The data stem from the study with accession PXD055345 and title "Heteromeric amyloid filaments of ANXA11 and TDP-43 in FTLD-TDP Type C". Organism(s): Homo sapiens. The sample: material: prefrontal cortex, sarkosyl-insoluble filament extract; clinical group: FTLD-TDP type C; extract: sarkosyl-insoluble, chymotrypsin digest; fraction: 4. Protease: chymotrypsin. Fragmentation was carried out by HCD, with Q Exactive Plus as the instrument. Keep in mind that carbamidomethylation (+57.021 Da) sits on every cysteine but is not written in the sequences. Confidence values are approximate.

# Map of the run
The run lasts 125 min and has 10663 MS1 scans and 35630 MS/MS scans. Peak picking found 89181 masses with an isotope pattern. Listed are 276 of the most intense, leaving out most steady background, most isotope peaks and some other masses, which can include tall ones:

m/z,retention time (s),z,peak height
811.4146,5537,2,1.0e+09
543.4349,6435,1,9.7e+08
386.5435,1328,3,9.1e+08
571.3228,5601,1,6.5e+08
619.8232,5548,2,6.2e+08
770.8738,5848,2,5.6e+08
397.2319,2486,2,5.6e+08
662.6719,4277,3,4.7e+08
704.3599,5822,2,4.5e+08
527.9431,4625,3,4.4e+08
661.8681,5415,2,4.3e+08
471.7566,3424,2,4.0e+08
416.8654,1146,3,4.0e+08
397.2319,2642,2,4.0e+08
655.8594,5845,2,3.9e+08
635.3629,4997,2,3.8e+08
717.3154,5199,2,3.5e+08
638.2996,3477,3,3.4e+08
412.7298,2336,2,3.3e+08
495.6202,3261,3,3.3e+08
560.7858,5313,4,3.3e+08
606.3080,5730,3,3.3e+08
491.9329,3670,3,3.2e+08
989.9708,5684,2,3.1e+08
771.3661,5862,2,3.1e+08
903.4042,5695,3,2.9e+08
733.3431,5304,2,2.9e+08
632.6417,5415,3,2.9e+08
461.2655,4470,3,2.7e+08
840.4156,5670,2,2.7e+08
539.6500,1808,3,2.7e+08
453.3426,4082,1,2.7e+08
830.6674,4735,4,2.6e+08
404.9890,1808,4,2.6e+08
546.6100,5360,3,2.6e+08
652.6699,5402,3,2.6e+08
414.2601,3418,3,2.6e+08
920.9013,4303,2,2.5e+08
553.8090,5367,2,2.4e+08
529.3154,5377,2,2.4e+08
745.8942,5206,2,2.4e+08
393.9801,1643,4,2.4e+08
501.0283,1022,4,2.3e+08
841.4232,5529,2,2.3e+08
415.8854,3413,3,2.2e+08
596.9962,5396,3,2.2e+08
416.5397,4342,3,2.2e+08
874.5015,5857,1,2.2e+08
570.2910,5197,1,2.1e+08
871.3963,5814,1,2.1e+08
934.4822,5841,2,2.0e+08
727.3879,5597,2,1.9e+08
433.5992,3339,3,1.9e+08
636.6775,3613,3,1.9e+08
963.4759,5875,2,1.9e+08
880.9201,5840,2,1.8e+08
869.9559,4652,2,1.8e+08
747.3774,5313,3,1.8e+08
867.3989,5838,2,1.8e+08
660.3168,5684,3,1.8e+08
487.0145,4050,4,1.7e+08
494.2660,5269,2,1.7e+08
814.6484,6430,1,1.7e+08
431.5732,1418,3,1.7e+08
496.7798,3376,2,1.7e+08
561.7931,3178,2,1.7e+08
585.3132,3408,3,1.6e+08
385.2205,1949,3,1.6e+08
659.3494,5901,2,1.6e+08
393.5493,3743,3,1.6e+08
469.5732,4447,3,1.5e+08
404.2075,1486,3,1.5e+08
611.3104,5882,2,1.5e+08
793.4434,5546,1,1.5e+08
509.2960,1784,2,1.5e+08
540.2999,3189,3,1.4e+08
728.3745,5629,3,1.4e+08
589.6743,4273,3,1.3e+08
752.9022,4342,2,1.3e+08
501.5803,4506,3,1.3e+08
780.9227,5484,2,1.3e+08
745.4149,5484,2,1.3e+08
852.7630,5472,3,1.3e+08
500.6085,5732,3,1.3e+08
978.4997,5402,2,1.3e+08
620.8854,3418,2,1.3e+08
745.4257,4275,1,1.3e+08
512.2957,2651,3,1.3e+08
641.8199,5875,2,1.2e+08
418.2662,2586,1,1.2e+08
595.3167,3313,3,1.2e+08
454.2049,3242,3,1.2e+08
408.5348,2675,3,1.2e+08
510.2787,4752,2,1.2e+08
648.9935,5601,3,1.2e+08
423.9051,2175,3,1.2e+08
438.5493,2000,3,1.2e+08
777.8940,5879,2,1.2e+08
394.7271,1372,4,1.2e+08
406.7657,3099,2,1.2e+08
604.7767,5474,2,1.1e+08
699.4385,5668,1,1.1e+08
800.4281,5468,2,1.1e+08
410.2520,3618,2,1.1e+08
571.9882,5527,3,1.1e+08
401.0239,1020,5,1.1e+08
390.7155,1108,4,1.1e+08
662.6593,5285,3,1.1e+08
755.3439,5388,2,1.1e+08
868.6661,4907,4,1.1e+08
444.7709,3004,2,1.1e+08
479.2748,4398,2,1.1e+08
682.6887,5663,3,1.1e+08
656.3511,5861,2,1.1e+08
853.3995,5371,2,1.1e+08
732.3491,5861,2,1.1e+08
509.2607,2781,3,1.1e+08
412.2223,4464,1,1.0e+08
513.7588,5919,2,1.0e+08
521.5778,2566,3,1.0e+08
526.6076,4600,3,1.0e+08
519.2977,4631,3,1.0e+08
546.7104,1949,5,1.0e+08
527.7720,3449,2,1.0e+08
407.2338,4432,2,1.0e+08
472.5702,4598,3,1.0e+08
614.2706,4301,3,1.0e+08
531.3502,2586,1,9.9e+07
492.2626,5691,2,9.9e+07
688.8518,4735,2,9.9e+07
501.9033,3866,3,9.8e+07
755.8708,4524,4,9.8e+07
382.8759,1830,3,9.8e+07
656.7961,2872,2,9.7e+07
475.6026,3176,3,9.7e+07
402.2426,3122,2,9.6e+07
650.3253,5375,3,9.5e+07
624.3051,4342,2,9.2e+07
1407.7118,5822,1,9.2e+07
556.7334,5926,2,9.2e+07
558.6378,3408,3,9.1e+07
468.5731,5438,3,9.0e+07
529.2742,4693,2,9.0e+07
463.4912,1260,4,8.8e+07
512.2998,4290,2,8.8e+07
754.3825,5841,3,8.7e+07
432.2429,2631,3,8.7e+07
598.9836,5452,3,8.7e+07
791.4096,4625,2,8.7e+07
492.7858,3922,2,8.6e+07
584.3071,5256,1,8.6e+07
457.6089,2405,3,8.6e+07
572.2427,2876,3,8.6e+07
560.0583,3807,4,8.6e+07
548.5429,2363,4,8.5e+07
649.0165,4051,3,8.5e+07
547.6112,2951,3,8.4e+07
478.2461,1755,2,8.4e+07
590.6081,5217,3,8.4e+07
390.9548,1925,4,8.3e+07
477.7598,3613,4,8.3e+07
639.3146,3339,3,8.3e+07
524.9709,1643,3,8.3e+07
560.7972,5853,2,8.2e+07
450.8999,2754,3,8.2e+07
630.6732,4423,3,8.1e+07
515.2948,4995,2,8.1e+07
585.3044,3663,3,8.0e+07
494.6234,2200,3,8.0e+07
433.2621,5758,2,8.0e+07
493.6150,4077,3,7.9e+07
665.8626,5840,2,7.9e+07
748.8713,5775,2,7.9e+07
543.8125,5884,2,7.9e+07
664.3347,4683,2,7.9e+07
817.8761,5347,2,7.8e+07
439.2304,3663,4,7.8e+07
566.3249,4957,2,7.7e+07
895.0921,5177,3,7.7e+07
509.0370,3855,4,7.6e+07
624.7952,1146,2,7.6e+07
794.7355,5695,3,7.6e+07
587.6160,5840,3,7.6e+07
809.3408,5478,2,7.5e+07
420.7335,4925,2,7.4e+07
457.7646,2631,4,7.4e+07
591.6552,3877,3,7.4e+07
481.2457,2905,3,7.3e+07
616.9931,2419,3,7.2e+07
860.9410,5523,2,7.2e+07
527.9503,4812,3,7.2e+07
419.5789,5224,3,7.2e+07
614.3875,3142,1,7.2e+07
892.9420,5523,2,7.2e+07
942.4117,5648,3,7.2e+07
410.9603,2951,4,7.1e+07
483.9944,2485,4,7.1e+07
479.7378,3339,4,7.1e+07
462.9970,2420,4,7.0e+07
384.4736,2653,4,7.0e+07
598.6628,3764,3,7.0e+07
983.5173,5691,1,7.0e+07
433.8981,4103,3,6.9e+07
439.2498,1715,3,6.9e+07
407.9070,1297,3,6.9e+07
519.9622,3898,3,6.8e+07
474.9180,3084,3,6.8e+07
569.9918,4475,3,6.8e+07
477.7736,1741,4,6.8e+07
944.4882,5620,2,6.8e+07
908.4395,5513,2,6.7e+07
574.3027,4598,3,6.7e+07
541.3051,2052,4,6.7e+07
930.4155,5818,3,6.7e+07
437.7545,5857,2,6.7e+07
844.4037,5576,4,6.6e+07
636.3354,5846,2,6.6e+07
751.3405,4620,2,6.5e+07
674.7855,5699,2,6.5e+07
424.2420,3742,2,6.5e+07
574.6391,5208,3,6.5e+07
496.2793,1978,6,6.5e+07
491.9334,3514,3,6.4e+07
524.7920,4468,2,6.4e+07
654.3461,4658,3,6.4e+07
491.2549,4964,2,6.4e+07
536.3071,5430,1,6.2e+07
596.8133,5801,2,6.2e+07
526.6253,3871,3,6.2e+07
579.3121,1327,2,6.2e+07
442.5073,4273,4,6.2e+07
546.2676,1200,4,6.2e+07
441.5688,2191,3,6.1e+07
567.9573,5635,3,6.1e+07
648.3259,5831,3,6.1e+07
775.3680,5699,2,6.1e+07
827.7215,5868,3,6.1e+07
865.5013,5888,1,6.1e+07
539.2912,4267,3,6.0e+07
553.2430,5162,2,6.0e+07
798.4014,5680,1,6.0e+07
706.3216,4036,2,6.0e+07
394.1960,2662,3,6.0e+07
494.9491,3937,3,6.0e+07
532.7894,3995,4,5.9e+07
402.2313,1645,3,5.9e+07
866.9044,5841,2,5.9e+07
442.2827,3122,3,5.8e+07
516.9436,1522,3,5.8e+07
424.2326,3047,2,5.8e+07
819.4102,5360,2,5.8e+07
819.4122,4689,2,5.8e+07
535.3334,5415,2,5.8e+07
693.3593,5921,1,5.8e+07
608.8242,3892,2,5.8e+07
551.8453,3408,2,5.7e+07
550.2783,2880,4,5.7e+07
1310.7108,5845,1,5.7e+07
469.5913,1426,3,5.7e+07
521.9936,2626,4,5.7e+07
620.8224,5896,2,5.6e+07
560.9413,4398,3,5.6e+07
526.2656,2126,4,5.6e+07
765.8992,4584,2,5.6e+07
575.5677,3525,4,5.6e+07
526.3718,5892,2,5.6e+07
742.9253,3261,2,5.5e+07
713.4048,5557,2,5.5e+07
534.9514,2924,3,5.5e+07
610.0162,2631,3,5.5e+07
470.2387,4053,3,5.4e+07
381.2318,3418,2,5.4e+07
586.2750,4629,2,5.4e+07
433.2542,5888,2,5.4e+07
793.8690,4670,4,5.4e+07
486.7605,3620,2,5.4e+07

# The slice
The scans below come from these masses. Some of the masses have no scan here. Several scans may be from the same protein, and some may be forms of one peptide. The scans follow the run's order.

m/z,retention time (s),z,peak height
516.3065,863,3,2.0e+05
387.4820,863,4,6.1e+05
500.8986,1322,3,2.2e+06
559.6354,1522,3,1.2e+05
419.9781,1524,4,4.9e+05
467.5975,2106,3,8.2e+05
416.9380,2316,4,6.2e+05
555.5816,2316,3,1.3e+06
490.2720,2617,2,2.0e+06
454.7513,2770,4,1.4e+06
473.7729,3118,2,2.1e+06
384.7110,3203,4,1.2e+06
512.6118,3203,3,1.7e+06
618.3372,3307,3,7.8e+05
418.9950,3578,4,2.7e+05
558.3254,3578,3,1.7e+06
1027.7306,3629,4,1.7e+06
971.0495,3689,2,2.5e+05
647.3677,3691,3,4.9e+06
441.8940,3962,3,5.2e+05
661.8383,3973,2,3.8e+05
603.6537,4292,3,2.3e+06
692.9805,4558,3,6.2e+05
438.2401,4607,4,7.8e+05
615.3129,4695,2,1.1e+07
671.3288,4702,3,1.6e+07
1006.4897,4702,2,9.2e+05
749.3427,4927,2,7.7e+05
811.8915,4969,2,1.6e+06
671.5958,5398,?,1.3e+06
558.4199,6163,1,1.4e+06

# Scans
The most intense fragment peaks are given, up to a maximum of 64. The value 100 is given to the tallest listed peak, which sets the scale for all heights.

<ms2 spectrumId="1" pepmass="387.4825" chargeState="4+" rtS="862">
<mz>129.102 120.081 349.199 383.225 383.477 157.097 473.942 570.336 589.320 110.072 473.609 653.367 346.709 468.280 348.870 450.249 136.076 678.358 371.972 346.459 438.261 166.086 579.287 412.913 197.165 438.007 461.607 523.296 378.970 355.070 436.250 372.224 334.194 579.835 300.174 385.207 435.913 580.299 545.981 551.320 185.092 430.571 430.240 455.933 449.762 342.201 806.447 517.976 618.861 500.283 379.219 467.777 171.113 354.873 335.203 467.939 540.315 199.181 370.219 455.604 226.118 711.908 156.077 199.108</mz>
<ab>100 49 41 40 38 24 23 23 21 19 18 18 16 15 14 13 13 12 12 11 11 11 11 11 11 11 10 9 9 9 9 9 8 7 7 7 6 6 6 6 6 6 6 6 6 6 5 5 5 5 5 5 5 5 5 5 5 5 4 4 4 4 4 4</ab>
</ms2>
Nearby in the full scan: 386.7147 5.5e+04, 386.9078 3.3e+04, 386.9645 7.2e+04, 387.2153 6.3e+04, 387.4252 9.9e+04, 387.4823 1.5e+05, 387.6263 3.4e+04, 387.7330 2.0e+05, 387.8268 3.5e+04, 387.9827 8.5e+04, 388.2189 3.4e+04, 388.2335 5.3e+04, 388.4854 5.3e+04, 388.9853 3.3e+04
Call: KIKDQKKVERQF - confident, 99%
Protein: TBC1 domain family member 9B (TBC1D9B, Q66K14)
Ions assigned: y1 166.086; y3 450.249; y4 579.287; y5 678.358; y6 806.447; y7^2+ 467.777; y8^3+ 354.873; y9^2+ 589.320; y10^2+ 653.367; y10^3+ 435.913; y11^3+ 473.609; y8-17^2+ 523.296; b4-17 468.280; precursor-17^4+ 383.225; int(KDQK) 500.283; immonium F 120.081; precursor-17^4+ M+1 383.477; y10^3+ M+1 436.250; y11^3+ M+1 473.942

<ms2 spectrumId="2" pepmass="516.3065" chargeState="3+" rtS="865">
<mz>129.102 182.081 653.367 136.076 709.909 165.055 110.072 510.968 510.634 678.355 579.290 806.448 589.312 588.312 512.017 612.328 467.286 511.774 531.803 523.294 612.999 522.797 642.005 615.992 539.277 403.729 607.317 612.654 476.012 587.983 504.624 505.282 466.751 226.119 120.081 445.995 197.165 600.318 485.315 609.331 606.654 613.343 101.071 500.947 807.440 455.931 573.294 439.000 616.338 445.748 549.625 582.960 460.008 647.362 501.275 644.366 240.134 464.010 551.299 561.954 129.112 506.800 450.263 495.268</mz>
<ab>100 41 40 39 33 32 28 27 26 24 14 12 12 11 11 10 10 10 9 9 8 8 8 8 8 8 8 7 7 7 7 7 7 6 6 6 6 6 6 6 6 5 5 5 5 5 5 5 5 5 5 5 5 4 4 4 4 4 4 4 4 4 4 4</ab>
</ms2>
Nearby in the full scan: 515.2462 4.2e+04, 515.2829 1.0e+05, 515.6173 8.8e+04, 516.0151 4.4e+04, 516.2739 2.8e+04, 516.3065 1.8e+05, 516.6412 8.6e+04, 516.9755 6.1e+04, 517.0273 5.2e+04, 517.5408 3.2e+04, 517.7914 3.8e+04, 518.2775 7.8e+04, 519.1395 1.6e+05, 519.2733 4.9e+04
The same neutral mass as scan 1, in a different charge state and at about the same time. The peaks in common include that scan's y4, y5, y6, y9^2+ and y10^2+.
Call: KIKDQKKVERQF - confident, 99%
Protein: TBC1 domain family member 9B (TBC1D9B, Q66K14)
Ions assigned: y4 579.290; y5 678.355; y6 806.448; y6^2+ 403.729; y8^2+ 531.803; y9^2+ 589.312; y10^2+ 653.367; y11^2+ 709.909; b4 485.315; y8-18^2+ 522.797; y8-17^2+ 523.294; y10-18^2+ 644.366; precursor-17^3+ 510.634; immonium Q 101.071; immonium F 120.081; immonium R 129.112; precursor-17^3+ M+1 510.968

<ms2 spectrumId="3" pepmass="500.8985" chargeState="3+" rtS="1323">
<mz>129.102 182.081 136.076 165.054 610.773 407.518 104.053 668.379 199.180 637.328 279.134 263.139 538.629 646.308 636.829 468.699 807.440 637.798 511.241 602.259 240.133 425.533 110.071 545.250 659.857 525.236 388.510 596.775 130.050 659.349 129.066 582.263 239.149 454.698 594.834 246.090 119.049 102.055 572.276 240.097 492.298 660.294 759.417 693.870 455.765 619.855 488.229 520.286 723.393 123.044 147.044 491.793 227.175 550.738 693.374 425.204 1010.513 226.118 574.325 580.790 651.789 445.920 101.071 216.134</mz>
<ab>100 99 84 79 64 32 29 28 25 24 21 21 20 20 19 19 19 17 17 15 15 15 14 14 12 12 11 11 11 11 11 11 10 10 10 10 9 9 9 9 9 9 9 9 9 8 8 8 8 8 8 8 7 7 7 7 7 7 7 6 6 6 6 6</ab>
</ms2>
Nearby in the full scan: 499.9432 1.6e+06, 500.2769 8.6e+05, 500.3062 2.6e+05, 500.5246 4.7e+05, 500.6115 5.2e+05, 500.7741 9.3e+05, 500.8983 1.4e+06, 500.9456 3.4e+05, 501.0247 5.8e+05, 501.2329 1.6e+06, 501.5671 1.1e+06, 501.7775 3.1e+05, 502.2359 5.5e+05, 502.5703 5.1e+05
Call: MNKCHAGHLNGVY - probable, 95%
Protein: Fibrinogen gamma chain (FGG, P02679)
Ions assigned: y1 182.081; b2 246.090; b8^2+ 468.699; b9^2+ 525.236; b10^2+ 582.263; b11^2+ 610.773; y2-18 263.139; b11-17^2+ 602.259; b12-17^2+ 651.789; immonium M 104.053; immonium H 110.071; immonium Y 136.076

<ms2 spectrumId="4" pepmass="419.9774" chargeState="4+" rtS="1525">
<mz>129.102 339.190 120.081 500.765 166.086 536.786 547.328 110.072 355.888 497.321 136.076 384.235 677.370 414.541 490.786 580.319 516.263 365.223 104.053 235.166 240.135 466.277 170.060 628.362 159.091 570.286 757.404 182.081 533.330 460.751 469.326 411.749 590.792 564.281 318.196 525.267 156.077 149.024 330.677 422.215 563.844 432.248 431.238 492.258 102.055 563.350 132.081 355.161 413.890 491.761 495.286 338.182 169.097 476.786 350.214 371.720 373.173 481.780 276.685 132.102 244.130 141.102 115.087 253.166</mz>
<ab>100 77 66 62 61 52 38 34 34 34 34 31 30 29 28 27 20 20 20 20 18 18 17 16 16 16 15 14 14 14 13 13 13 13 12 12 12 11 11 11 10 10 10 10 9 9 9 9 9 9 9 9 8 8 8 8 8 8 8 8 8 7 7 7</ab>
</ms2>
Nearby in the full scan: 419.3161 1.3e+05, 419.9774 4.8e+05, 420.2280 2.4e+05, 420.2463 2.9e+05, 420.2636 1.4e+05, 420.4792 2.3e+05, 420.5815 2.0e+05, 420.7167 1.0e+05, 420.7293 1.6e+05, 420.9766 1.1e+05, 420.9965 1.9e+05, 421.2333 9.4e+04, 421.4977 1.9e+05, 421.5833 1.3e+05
Call: IRNLMEKDPNKRY - confident, 99%
Protein: Calcium/calmodulin-dependent protein kinase type 1D (CAMK1D, Q8IU85)
Ions assigned: y1 182.081; y2 338.182; y3 466.277; y4 580.319; y5 677.370; y5^2+ 339.190; y7^2+ 460.751; y8^2+ 525.267; y9^2+ 590.792; b3 384.235; b4 497.321; b5 628.362; b6 757.404; b8^2+ 500.765; y5-17^2+ 330.677; y8-18^2+ 516.263; b2-17 253.166; b8-18^2+ 491.761; a4 469.326; int(EKD-18) 355.161; int(EKD) 373.173; immonium E 102.055; immonium M 104.053; immonium Y 136.076; b8-18^2+ M+1 492.258

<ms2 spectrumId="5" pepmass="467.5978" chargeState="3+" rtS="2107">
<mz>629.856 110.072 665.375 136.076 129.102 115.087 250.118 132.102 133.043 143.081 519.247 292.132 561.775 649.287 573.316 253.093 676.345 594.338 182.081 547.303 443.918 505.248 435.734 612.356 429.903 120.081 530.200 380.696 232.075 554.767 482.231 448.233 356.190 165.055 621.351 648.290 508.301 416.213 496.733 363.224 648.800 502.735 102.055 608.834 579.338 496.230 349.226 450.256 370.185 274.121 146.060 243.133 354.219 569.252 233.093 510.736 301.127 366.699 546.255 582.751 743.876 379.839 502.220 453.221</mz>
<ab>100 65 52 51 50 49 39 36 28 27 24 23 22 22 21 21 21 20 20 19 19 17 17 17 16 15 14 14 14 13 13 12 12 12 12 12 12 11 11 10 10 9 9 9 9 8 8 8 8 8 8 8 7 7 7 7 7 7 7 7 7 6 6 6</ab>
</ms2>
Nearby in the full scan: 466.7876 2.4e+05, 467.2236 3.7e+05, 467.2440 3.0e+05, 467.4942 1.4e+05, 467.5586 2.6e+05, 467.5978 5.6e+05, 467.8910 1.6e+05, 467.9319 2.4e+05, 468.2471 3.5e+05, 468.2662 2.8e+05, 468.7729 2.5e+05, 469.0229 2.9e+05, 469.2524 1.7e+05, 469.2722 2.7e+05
Call: AAAGRGKLEVCRL - confident, 99%
Protein: Protein TANC2 (TANC2, Q9HCD6)
Ions assigned: y1 132.102; y3 448.233; y4 547.303; y5 676.345; y10^2+ 594.338; y11^2+ 629.856; y12^2+ 665.375; y12^3+ 443.918; b2 143.081; b7 612.356; b8^2+ 363.224; y7-18^2+ 450.256; b8-18^2+ 354.219; a2 115.087; immonium E 102.055; immonium C(cam) 133.043

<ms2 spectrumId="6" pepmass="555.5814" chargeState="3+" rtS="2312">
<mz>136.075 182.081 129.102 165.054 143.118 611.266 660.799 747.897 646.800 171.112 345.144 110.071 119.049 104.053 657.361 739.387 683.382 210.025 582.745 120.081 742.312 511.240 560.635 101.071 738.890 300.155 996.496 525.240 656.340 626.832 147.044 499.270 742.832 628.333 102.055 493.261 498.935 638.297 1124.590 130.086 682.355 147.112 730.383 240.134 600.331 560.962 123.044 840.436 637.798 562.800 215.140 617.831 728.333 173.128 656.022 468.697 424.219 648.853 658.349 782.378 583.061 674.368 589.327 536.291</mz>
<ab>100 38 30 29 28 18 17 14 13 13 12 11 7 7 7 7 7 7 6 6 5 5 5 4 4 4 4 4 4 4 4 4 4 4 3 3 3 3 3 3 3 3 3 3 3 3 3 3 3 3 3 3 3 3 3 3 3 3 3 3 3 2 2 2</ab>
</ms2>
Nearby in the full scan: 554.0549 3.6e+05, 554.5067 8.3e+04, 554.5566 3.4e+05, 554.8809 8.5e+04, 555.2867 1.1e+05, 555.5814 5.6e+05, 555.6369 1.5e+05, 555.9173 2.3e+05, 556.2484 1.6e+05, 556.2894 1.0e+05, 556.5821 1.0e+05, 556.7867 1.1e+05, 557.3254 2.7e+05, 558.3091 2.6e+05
Relative to scan 3, the neutral mass is about 164.05 Da heavier. Shared peaks include that scan's b8^2+, b9^2+ and y1.
Call: MNKCHAGHLN[Deamidated]GVYY - confident, 98%
Protein: Fibrinogen gamma chain (FGG, P02679)
Ions assigned: y1 182.081; y2 345.144; b6 742.312; b8^2+ 468.697; b9^2+ 525.240; b11^2+ 611.266; b12^2+ 660.799; immonium M 104.053; immonium H 110.071; immonium Y 136.075

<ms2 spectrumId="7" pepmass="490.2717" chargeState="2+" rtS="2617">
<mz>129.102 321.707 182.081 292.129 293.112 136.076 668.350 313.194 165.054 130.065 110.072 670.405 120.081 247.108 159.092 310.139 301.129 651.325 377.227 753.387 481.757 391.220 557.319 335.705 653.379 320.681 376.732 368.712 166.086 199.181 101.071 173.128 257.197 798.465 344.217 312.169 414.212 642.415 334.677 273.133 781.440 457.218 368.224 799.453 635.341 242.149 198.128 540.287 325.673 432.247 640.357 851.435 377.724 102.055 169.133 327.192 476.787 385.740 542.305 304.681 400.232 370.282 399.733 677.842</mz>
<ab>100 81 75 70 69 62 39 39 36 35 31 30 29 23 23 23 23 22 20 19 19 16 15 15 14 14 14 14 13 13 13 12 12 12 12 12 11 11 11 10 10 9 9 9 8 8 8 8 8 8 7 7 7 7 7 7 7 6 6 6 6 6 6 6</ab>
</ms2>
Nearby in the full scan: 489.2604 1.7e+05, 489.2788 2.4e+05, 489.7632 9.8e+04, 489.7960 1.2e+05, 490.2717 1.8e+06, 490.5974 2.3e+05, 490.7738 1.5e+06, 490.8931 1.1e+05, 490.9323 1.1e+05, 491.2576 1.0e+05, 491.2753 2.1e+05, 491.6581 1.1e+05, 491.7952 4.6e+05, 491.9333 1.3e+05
Call: KKNWIQY - confident, 99%
Protein: Fibrinogen gamma chain (FGG, P02679)
Ions assigned: y1 182.081; y2 310.139; y6 851.435; b2 257.197; b4 557.319; b5 670.405; b5^2+ 335.705; b6 798.465; b6^2+ 399.733; y2-18 292.129; y2-17 293.112; b4-17 540.287; b5-17 653.379; b5-17^2+ 327.192; b6-17 781.440; b6-17^2+ 391.220; precursor-17^2+ 481.757; int(NWI) 414.212; int(KNWI) 542.305; immonium Q 101.071; immonium Y 136.076; immonium W 159.092; b6^2+ M+1 400.232

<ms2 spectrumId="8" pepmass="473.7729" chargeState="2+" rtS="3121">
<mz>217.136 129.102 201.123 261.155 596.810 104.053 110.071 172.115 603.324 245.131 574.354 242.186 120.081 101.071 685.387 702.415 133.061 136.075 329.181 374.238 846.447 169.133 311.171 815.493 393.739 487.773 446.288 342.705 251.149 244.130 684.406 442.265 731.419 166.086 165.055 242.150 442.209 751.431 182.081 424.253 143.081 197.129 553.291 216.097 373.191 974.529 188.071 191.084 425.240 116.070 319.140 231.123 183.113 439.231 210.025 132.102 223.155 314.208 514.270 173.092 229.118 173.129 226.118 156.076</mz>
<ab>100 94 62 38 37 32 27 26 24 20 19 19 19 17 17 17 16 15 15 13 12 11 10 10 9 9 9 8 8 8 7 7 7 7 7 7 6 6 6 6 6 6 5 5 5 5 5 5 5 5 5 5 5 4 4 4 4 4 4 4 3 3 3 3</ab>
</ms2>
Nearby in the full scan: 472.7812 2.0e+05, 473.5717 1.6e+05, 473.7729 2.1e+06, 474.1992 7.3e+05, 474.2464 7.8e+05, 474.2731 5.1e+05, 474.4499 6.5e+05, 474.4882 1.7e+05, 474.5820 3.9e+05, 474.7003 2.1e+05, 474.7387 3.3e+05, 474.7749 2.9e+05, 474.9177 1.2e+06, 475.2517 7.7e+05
Call: MLQSIIKN - confident, 99%
Protein: ATP synthase F(0) complex subunit j, mitochondrial (ATP5MJ, P56378)
Ions assigned: y1 133.061; y2 261.155; y3 374.238; y5 574.354; y6 702.415; y7 815.493; b2 245.131; b3 373.191; y2-17 244.130; y6-18 684.406; y6-17 685.387; y6-18^2+ 342.705; b4-18 442.209; a2 217.136; int(LQS-18) 311.171; int(SII) 314.208; int(LQS) 329.181; int(LQSI) 442.265; immonium Q 101.071; immonium M 104.053

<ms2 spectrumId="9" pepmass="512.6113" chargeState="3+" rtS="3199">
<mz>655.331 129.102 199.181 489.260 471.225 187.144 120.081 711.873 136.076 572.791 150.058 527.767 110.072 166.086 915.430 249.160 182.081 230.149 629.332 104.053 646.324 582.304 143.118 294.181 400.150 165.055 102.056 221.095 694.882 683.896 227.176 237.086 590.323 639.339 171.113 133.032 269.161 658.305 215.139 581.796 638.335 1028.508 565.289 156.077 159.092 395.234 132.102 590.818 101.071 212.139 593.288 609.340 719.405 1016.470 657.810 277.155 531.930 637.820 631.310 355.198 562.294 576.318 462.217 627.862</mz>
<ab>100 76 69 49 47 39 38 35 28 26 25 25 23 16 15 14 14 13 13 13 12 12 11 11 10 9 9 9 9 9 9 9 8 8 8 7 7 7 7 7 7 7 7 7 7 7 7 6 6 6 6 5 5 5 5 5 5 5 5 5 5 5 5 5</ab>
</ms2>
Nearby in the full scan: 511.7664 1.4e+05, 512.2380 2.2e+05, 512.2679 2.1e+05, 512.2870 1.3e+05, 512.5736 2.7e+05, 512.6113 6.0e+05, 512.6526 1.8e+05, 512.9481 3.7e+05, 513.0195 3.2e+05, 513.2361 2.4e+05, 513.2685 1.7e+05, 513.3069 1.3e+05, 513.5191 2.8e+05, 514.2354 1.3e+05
Call: LIWREEGEKTKF - confident, 99%
Protein: Protein TANC2 (TANC2, Q9HCD6)
Ions assigned: y1 166.086; y2 294.181; y3 395.234; y6^2+ 355.198; y9^2+ 562.294; y10^2+ 655.331; y11^2+ 711.873; b2 227.176; y2-17 277.155; y10-18^2+ 646.324; a2 199.181; immonium E 102.056; immonium F 120.081; immonium W 159.092

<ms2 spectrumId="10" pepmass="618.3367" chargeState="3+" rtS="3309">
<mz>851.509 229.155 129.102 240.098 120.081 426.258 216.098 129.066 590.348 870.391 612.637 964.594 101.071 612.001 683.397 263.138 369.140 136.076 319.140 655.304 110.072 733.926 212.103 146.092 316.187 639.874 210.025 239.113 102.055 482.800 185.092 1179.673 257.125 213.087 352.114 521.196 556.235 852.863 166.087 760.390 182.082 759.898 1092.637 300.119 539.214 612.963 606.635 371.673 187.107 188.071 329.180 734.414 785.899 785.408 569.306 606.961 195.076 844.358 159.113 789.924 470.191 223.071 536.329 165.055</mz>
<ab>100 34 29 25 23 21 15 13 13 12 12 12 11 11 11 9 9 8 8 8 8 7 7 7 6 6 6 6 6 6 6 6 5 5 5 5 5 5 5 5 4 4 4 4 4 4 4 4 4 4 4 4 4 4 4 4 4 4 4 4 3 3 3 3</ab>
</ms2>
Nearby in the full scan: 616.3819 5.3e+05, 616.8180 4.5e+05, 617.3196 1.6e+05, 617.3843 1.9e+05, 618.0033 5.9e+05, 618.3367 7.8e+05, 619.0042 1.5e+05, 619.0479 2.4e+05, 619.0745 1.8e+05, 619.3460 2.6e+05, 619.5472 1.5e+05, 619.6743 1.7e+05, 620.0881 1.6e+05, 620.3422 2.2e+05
Call: QQETSVSQLPGRPKSPL selected as M+1 - confident, 99%
Protein: Protein TANC2 (TANC2, Q9HCD6)
Ions assigned: y2 229.155; y3 316.187; y8 851.509; y8^2+ 426.258; y9 964.594; y9^2+ 482.800; y10 1092.637; y11 1179.673; y11^2+ 590.348; y12^2+ 639.874; y13^2+ 683.397; y14^2+ 733.926; b2 257.125; y15-17^2+ 789.924; b2-18 239.113; b2-17 240.098; b3-17 369.140; b4-17 470.191; b5-18 556.235; b6-18 655.304; b8-18 870.391; b14-18^2+ 759.898; b14-17^2+ 760.390; a1 101.071; precursor-18^3+ 612.001; int(SV-28) 159.113; int(SP) 185.092; int(SV) 187.107; int(SQ) 216.098; int(SQL) 329.180; int(PGRPK) 536.329; immonium E 102.055

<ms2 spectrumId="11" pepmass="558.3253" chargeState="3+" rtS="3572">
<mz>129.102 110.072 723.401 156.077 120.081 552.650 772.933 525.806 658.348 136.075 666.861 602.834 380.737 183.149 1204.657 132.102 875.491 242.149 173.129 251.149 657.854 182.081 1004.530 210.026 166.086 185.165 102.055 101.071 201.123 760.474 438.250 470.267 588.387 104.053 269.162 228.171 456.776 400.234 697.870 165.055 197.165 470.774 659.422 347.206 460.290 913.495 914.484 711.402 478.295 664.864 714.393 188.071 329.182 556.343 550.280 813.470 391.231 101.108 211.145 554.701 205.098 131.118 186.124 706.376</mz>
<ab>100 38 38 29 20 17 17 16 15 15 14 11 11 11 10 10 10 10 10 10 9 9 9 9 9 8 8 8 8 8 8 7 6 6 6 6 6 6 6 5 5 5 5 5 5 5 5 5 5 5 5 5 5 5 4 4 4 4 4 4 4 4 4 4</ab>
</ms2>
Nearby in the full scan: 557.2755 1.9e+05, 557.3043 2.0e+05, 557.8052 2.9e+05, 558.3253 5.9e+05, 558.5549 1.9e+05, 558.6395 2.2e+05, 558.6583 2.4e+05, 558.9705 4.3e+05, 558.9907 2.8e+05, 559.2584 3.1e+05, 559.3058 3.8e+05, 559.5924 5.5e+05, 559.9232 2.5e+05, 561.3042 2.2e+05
Call: KVIQSLEDTAKRSVV - confident, 99%
Protein: TBC1 domain family member 9B (TBC1D9B, Q66K14)
Ions assigned: y4 460.290; y5 588.387; y6 659.422; y7 760.474; y7^2+ 380.737; y8 875.491; y8^2+ 438.250; y9 1004.530; y11 1204.657; y11^2+ 602.834; y12^2+ 666.861; y13^2+ 723.401; y14^2+ 772.933; b2 228.171; b5 556.343; b8 913.495; y12-18^2+ 657.854; y12-17^2+ 658.348; y13-18^2+ 714.393; b2-17 211.145; b7-17^2+ 391.231; a1 101.108; precursor-17^3+ 552.650; int(IQS) 329.182; immonium Q 101.071; immonium E 102.055

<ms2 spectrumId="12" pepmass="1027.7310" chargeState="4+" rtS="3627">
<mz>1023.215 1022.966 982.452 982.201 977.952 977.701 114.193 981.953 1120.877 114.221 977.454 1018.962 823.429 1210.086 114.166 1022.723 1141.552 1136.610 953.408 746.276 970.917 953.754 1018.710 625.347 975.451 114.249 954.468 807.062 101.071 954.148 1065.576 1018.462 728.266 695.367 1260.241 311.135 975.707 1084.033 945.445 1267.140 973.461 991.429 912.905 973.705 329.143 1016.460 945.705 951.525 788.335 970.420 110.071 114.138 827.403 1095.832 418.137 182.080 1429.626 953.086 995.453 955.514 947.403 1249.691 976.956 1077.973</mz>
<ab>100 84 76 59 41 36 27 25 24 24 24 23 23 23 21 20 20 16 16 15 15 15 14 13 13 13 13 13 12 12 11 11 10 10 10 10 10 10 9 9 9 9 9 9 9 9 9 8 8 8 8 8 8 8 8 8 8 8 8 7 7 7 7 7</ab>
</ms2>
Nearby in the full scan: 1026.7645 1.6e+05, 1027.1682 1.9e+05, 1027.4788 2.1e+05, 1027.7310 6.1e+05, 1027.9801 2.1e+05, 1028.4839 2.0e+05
Call: EAQCQEPCKDTVQIHDITGKDCQDIANKGAKQSGLY selected as M+2 - probable, 85%
Protein: Fibrinogen gamma chain (FGG, P02679)
Ions assigned: y1 182.080; y6 695.367; y8 823.429; y9 951.525; y10 1065.576; y11 1136.610; y12 1249.691; y12^2+ 625.347; y20^2+ 1084.033; y21^2+ 1141.552; y22^2+ 1210.086; y22^3+ 807.062; y26^3+ 954.148; y30^3+ 1120.877; b3 329.143; b6 746.276; b15^2+ 912.905; b16^2+ 970.420; b24^3+ 953.086; b3-18 311.135; b6-18 728.266; b17-17^2+ 1018.462; precursor-18^4+ 1022.723; precursor-17^4+ 1022.966; int(CQE) 418.137; immonium Q 101.071; immonium H 110.071; b16^2+ M+1 970.917; b17-17^2+ M+1 1018.962; precursor-17^4+ M+1 1023.215

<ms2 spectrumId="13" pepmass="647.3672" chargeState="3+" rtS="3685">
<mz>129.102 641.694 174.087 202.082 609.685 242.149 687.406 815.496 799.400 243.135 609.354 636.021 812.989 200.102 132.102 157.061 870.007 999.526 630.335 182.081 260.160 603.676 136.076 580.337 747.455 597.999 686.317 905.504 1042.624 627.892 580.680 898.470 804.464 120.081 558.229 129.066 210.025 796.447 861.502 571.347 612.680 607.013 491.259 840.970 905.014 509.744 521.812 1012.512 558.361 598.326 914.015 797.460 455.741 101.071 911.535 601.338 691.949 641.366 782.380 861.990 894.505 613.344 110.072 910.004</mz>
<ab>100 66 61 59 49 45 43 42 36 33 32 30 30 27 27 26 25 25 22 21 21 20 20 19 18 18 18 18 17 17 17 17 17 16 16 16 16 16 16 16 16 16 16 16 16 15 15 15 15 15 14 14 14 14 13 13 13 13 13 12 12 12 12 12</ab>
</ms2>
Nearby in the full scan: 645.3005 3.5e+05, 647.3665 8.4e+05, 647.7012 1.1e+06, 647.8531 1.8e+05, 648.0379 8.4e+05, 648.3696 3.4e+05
Call: NSNNQKIVNLKEKVAQL - confident, 99%
Protein: Fibrinogen gamma chain (FGG, P02679)
Ions assigned: y1 132.102; y2 260.160; y5 558.361; y6 687.406; y7 815.496; y9 1042.624; y9^2+ 521.812; y10^2+ 571.347; y11^2+ 627.892; y12^2+ 691.949; y14^2+ 812.989; y15^2+ 870.007; y16^3+ 609.354; b2 202.082; b5 558.229; b6 686.317; b7 799.400; b8 898.470; b9 1012.512; b15^2+ 840.970; b16^2+ 905.014; y2-18 242.149; y2-17 243.135; y13-17^2+ 747.455; y14-17^2+ 804.464; y15-17^2+ 861.502; b7-17 782.380; b14-18^2+ 796.447; a2 174.087; precursor-18^3+ 641.366; precursor-17^3+ 641.694; int(AQ) 200.102; immonium Q 101.071; y16^3+ M+1 609.685

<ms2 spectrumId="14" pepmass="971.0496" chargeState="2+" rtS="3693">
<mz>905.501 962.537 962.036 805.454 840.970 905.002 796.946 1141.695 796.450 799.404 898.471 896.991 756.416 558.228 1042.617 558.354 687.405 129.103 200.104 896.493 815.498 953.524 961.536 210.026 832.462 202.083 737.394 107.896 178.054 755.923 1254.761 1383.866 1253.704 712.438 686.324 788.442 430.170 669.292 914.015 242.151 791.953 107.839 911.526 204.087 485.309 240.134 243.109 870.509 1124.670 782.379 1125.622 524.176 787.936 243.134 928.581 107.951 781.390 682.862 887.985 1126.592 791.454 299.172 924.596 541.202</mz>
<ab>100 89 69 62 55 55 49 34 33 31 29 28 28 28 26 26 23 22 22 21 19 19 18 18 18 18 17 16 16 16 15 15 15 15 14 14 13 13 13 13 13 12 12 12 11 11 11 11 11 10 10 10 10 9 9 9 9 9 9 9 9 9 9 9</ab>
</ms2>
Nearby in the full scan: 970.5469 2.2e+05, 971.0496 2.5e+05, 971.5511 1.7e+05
Call: NSNNQKIVNLKEKVAQL selected as M+1 - confident, 99%
Protein: Fibrinogen gamma chain (FGG, P02679)
Ions assigned: y5 558.354; y6 687.405; y7 815.498; y8 928.581; y9 1042.617; y10 1141.695; y11 1254.761; b2 202.083; b4 430.170; b5 558.228; b6 686.324; b7 799.404; b8 898.471; b10 1125.622; b11 1253.704; b13^2+ 755.923; b14^2+ 805.454; b15^2+ 840.970; b16^2+ 905.002; y2-18 242.151; y2-17 243.134; y10-17 1124.670; b5-17 541.202; b6-17 669.292; b7-18 781.390; b7-17 782.379; b12-18^2+ 682.862; b14-18^2+ 796.450; b14-17^2+ 796.946; b15-17^2+ 832.462; b16-17^2+ 896.493; precursor-18^2+ 961.536; precursor-17^2+ 962.036; int(AQ) 200.104; int(NQ) 243.109; int(VAQ) 299.172; int(KEKV) 485.309; b16-17^2+ M+1 896.991; b16^2+ M+1 905.501; precursor-17^2+ M+1 962.537

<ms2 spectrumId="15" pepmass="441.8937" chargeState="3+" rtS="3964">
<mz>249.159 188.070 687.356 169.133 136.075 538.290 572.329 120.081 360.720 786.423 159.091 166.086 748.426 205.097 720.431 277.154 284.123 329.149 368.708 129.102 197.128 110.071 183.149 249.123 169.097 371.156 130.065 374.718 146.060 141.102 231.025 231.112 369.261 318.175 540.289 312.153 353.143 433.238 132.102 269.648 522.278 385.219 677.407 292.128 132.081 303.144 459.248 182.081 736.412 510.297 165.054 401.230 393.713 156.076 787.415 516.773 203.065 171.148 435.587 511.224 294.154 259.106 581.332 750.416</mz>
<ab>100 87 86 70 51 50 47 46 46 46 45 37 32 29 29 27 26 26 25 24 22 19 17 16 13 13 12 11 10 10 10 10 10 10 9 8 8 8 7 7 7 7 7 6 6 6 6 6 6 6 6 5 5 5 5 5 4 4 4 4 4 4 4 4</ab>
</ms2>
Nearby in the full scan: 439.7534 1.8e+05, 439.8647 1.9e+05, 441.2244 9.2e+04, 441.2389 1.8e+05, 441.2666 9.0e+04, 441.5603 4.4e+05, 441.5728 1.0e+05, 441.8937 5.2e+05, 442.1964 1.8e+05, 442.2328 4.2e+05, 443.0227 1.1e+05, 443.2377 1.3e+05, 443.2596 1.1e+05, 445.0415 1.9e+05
Call: RMIHPIPADSW selected as M+1 - probable, 95%
Protein: Ephexin-1 (NGEF, Q8N5V2)
Ions assigned: y1 205.097; y2 292.128; b3 401.230; b4 538.290; b4^2+ 269.648; b5^2+ 318.175; b6 748.426; b6^2+ 374.718; a4 510.297; a6 720.431; immonium H 110.071; immonium W 159.091

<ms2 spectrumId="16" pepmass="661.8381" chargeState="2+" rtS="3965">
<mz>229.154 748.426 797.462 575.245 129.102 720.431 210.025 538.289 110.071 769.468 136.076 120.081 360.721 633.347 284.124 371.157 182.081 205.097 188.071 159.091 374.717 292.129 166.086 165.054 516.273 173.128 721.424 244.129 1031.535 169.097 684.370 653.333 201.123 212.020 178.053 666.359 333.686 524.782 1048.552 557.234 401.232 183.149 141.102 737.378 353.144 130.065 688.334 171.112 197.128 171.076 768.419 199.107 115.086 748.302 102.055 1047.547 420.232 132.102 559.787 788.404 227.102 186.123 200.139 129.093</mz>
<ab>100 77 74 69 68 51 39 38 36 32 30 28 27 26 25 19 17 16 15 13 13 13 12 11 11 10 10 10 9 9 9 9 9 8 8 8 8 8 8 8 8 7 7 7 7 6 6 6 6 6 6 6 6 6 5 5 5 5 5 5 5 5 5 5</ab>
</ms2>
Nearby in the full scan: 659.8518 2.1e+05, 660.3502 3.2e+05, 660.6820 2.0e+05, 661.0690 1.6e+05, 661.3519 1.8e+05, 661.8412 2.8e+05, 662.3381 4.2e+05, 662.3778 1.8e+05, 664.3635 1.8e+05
Call: RMIHPIPADSW - confident, 99%
Protein: Ephexin-1 (NGEF, Q8N5V2)
Ions assigned: y1 205.097; y2 292.129; y5 575.245; y6 688.334; b3 401.232; b4 538.289; b6 748.426; b6^2+ 374.717; b9 1031.535; b9^2+ 516.273; b10^2+ 559.787; y5-18 557.234; a6 720.431; int(PAD) 284.124; int(PADS) 371.157; immonium H 110.071; immonium W 159.091

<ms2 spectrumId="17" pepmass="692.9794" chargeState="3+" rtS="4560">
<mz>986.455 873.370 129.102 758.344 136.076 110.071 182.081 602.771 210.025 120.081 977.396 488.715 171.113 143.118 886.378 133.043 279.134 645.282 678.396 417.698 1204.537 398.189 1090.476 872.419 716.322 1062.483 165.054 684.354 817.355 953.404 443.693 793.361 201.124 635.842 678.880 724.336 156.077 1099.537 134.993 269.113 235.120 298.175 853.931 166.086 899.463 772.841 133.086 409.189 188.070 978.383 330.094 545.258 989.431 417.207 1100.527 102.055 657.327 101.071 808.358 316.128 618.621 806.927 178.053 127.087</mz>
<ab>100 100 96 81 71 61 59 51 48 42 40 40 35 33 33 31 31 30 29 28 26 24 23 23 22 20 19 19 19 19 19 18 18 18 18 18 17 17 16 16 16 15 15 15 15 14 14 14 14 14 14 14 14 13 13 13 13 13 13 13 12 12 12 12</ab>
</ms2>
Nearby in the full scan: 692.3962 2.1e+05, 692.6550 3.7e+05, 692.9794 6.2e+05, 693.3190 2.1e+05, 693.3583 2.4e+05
Call: VATRDNCCILDERFGSY selected as M+1 - confident, 99%
Protein: Fibrinogen gamma chain (FGG, P02679)
Ions assigned: y1 182.081; y2 269.113; y6 758.344; y7 873.370; y8 986.455; y9 1099.537; y15^2+ 953.404; b2 171.113; b6 657.327; b7 817.355; b7^2+ 409.189; b8 977.396; b9 1090.476; b13-18^2+ 793.361; a2 143.118; a9 1062.483; immonium E 102.055; immonium F 120.081; immonium C(cam) 133.043; immonium Y 136.076

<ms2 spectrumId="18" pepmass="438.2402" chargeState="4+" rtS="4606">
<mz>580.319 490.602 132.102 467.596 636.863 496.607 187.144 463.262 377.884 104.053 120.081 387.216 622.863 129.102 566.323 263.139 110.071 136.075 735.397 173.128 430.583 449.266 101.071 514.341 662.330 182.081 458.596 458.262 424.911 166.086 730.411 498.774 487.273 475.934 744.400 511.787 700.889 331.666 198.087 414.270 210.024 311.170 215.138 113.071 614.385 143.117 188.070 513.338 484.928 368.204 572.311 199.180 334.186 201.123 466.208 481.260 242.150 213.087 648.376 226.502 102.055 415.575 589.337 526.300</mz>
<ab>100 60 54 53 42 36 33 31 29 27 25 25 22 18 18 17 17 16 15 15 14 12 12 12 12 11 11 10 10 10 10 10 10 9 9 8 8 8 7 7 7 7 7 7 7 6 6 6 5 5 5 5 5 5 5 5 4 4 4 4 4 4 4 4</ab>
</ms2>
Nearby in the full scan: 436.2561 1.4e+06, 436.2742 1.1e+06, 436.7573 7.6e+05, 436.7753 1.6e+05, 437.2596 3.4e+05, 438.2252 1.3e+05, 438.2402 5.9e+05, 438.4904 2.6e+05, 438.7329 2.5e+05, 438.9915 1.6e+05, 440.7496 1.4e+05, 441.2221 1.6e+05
Call: REQLLREPHLQSML - probable, 95%
Protein: Protein TANC2 (TANC2, Q9HCD6)
Ions assigned: y1 132.102; y2 263.139; b7^2+ 463.262; b8^2+ 511.787; b9^2+ 580.319; b9^3+ 387.216; b10^2+ 636.863; b10^3+ 424.911; b11^2+ 700.889; b11^3+ 467.596; b12^2+ 744.400; b12^3+ 496.607; b12-18^2+ 735.397; int(QL) 242.150; immonium Q 101.071; immonium E 102.055; immonium M 104.053; immonium H 110.071

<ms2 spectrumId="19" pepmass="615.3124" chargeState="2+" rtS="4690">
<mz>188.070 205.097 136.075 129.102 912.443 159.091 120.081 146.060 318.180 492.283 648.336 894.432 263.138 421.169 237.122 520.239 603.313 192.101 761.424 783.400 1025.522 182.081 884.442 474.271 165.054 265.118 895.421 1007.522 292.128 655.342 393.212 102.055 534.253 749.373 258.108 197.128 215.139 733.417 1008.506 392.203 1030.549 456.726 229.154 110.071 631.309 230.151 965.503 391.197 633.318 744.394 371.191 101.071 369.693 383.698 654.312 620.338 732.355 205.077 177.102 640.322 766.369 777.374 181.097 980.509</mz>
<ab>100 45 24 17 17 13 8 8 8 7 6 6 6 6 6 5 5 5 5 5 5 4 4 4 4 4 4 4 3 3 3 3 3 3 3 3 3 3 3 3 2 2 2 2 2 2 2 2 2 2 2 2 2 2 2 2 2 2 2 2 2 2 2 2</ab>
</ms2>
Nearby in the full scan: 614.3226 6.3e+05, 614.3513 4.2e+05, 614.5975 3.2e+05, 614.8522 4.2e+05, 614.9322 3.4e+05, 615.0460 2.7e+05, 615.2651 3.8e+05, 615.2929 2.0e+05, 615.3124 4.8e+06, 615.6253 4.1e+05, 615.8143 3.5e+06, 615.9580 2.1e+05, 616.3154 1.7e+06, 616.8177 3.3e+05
Call: YTKVYQEIW - confident, 99%
Protein: ATP synthase F(0) complex subunit j, mitochondrial (ATP5MJ, P56378)
Ions assigned: y1 205.097; y2 318.180; y7 965.503; b2 265.118; b3 393.212; b4 492.283; b5 655.342; b6 783.400; b6^2+ 392.203; b7 912.443; b7^2+ 456.726; b8 1025.522; b4-18 474.271; b6-17 766.369; b7-18 894.432; b7-17 895.421; b8-18 1007.522; b8-17 1008.506; a2 237.122; a7 884.442; int(TK) 230.151; int(QE) 258.108; int(VY) 263.138; int(YQ) 292.128; int(QEI) 371.191; int(VYQ) 391.197; int(YQE) 421.169; int(VYQE) 520.239; int(YQEI) 534.253; immonium Q 101.071; immonium E 102.055; immonium Y 136.075; immonium W 159.091

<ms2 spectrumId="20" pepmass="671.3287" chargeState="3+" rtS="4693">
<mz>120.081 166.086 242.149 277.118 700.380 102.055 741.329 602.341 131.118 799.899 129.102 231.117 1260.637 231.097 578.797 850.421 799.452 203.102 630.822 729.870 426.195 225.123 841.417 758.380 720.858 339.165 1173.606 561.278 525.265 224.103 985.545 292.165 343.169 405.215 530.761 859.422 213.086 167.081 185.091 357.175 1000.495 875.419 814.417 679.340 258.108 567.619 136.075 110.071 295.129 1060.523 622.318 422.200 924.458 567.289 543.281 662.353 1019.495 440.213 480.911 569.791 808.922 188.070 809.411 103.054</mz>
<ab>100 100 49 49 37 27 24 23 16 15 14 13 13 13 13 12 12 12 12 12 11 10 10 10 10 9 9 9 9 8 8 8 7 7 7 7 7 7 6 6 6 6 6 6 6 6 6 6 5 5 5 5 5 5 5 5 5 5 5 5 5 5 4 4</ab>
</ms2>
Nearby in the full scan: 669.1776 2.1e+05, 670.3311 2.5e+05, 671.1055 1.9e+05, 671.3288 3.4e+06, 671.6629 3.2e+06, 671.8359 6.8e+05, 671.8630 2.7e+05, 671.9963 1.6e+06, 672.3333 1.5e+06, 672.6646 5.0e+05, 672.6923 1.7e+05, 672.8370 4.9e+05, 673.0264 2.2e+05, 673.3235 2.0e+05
Call: IQYKEGFGHLSPTGTTEF - confident, 99%
Protein: Fibrinogen gamma chain (FGG, P02679)
Ions assigned: y1 166.086; y2 295.129; b2 242.149; b3 405.215; b5 662.353; b9 1060.523; b9^2+ 530.761; b10 1173.606; b11 1260.637; b11^2+ 630.822; b12^2+ 679.340; b13^2+ 729.870; b14^2+ 758.380; b16^2+ 859.422; y2-18 277.118; b2-17 225.123; b10-17^2+ 578.797; b11-17^2+ 622.318; b13-18^2+ 720.858; b15-18^2+ 799.899; b16-18^2+ 850.421; int(SP-18) 167.081; int(SP) 185.091; int(TT) 203.102; int(TE-18) 213.086; int(TE) 231.097; int(YK) 292.165; int(PTGT) 357.175; immonium E 102.055; immonium H 110.071; immonium F 120.081; immonium Y 136.075

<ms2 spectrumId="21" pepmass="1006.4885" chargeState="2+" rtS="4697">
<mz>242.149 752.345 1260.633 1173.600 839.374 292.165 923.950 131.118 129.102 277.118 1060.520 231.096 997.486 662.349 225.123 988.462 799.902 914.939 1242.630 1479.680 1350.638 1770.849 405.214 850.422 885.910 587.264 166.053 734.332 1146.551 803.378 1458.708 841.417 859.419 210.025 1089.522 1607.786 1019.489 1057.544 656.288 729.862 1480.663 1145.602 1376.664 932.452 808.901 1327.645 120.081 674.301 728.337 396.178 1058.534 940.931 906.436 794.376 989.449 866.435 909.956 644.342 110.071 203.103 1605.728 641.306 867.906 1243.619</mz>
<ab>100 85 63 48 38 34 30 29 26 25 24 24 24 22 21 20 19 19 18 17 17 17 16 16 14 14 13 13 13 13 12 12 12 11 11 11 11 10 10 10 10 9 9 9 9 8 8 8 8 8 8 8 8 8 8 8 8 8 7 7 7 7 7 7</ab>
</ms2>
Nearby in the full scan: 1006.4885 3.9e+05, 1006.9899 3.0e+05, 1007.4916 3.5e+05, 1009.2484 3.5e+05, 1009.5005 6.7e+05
Same neutral mass as scan 20, in a different charge state and at about the same time. Recurring here: that scan's b2, b3, b5, b9, b10, b11, b13^2+ and b16^2+.
Call: IQYKEGFGHLSPTGTTEF - confident, 99%
Protein: Fibrinogen gamma chain (FGG, P02679)
Ions assigned: y3 396.178; y7 752.345; y8 839.374; y10 1089.522; y11 1146.551; y13 1350.638; y14 1479.680; y15 1607.786; y16 1770.849; y16^2+ 885.910; b2 242.149; b3 405.214; b5 662.349; b7 866.435; b9 1060.520; b10 1173.600; b11 1260.633; b13^2+ 729.862; b15^2+ 808.901; b16^2+ 859.419; b17^2+ 923.950; y2-18 277.118; y7-18 734.332; y17-18^2+ 940.931; b2-17 225.123; b5-18 644.342; b8-17 906.436; b11-18 1242.630; b11-17 1243.619; b15-18^2+ 799.902; b16-18^2+ 850.422; b17-18^2+ 914.939; a10 1145.602; precursor-18^2+ 997.486; int(TT) 203.103; int(TE) 231.096; int(YK) 292.165; int(PTGTTE) 587.264; immonium H 110.071; immonium F 120.081

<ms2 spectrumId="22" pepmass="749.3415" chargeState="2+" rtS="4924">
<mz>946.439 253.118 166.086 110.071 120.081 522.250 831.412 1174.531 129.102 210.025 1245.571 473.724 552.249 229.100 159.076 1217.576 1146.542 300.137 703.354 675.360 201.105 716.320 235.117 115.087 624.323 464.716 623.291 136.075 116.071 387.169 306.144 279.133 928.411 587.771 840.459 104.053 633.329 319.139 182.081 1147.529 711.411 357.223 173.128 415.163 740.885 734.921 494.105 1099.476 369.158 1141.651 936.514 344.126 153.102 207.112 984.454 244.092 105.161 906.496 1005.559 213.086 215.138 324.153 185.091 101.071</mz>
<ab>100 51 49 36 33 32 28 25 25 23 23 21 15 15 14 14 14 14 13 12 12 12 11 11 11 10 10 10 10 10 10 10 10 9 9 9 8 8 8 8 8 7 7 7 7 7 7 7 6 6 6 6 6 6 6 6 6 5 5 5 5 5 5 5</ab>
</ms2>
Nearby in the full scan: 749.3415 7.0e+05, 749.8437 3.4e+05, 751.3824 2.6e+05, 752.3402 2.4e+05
Call: SLRSCVQDPMASF - confident, 99%
Protein: Protein TANC2 (TANC2, Q9HCD6)
Ions assigned: y1 166.086; y2 253.118; y3 324.153; y5 552.249; b3 357.223; b6 703.354; b7 831.412; b8 946.439; b8^2+ 473.724; b9^2+ 522.250; b10 1174.531; b10^2+ 587.771; b11 1245.571; b11^2+ 623.291; y3-18 306.144; b8-18^2+ 464.716; a2 173.128; a6 675.360; a10 1146.542; a11 1217.576; int(AS) 159.076; int(DP-28) 185.091; int(PM-28) 201.105; int(DP) 213.086; int(PM) 229.100; int(QD) 244.092; int(PMA) 300.137; int(DPM) 344.126; int(PMAS) 387.169; int(DPMA) 415.163; immonium Q 101.071; immonium M 104.053; immonium F 120.081

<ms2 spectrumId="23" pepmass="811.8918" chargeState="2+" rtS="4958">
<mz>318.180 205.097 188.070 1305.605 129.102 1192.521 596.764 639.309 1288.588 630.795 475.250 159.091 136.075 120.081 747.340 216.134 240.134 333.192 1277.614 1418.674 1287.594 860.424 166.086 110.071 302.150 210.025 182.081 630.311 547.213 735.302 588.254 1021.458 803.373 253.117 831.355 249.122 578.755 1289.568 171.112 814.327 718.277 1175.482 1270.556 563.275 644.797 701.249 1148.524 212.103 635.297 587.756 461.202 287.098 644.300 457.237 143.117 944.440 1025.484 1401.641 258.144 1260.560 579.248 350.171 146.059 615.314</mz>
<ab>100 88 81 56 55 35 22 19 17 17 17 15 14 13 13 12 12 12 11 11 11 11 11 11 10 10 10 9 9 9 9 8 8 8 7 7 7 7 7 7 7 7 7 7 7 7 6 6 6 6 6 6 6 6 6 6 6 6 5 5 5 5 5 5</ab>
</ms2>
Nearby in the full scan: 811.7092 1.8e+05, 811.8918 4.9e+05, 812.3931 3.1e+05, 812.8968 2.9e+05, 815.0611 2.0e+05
Call: SKASTPNGYDNGIIW - probable, 90%
Protein: Fibrinogen gamma chain (FGG, P02679)
Ions assigned: y1 205.097; y2 318.180; b2 216.134; b5 475.250; b10 1021.458; b12 1192.521; b12^2+ 596.764; b13 1305.605; b5-18 457.237; b12-18^2+ 587.756; b12-17^2+ 588.254; b13-18 1287.594; b13-17 1288.588; b13-18^2+ 644.300; b13-17^2+ 644.797; a13 1277.614; precursor-17^2+ 803.373; int(GI-28) 143.117; int(GI) 171.112; int(PN) 212.103; int(DNG) 287.098; int(PNGYD) 547.213; immonium Y 136.075; immonium W 159.091

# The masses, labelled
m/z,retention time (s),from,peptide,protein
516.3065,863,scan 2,KIKDQKKVERQF,TBC1D9B
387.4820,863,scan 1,KIKDQKKVERQF,TBC1D9B
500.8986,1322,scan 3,MNKCHAGHLNGVY,FGG
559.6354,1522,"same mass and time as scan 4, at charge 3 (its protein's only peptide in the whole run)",IRNLMEKDPNKRY,CAMK1D (rests on one peptide)
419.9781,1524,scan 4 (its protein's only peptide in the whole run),IRNLMEKDPNKRY,CAMK1D (rests on one peptide)
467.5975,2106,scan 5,AAAGRGKLEVCRL,TANC2
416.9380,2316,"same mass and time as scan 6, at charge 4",MNKCHAGHLN[Deamidated]GVYY,FGG
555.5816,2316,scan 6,MNKCHAGHLN[Deamidated]GVYY,FGG
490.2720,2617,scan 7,KKNWIQY,FGG
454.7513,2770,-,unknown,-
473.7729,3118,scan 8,MLQSIIKN,ATP5MJ
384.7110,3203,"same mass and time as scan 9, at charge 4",LIWREEGEKTKF,TANC2
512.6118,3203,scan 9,LIWREEGEKTKF,TANC2
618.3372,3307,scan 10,QQETSVSQLPGRPKSPL selected as M+1,TANC2
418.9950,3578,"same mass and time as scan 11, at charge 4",KVIQSLEDTAKRSVV,TBC1D9B
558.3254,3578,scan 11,KVIQSLEDTAKRSVV,TBC1D9B
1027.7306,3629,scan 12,EAQCQEPCKDTVQIHDITGKDCQDIANKGAKQSGLY selected as M+2,FGG
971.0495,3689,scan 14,NSNNQKIVNLKEKVAQL selected as M+1,FGG
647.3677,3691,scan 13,NSNNQKIVNLKEKVAQL,FGG
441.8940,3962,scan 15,RMIHPIPADSW selected as M+1,NGEF
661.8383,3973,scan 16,RMIHPIPADSW,NGEF
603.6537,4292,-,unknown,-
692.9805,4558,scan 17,VATRDNCCILDERFGSY selected as M+1,FGG
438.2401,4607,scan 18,REQLLREPHLQSML,TANC2
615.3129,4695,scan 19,YTKVYQEIW,ATP5MJ
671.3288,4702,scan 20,IQYKEGFGHLSPTGTTEF,FGG
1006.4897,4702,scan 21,IQYKEGFGHLSPTGTTEF,FGG
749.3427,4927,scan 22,SLRSCVQDPMASF,TANC2
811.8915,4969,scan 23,SKASTPNGYDNGIIW,FGG
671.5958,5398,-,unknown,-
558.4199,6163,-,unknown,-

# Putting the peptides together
- Scans 1, 2 and 11: 2 peptides of TBC1 domain family member 9B (TBC1D9B, Q66K14). These scans cover residues 792-806 and 1226-1237 of its 1250 residues.
- Scans 3, 6, 7, 12, 13, 14, 17, 20, 21 and 23: 8 peptides of Fibrinogen gamma chain (FGG, P02679). These scans cover residues 28-44, 141-193, 231-252, 362-375 and 381-395 of its 453 residues.
- Scans 5, 9, 10, 18 and 22: 5 peptides of Protein TANC2 (TANC2, Q9HCD6). These scans cover residues 489-515, 771-782, 1040-1052 and 1565-1581 of its 1990 residues.
- Scans 8 and 19: 2 peptides of ATP synthase F(0) complex subunit j, mitochondrial (ATP5MJ, P56378). These scans cover residues 1-8 and 17-25 of its 58 residues.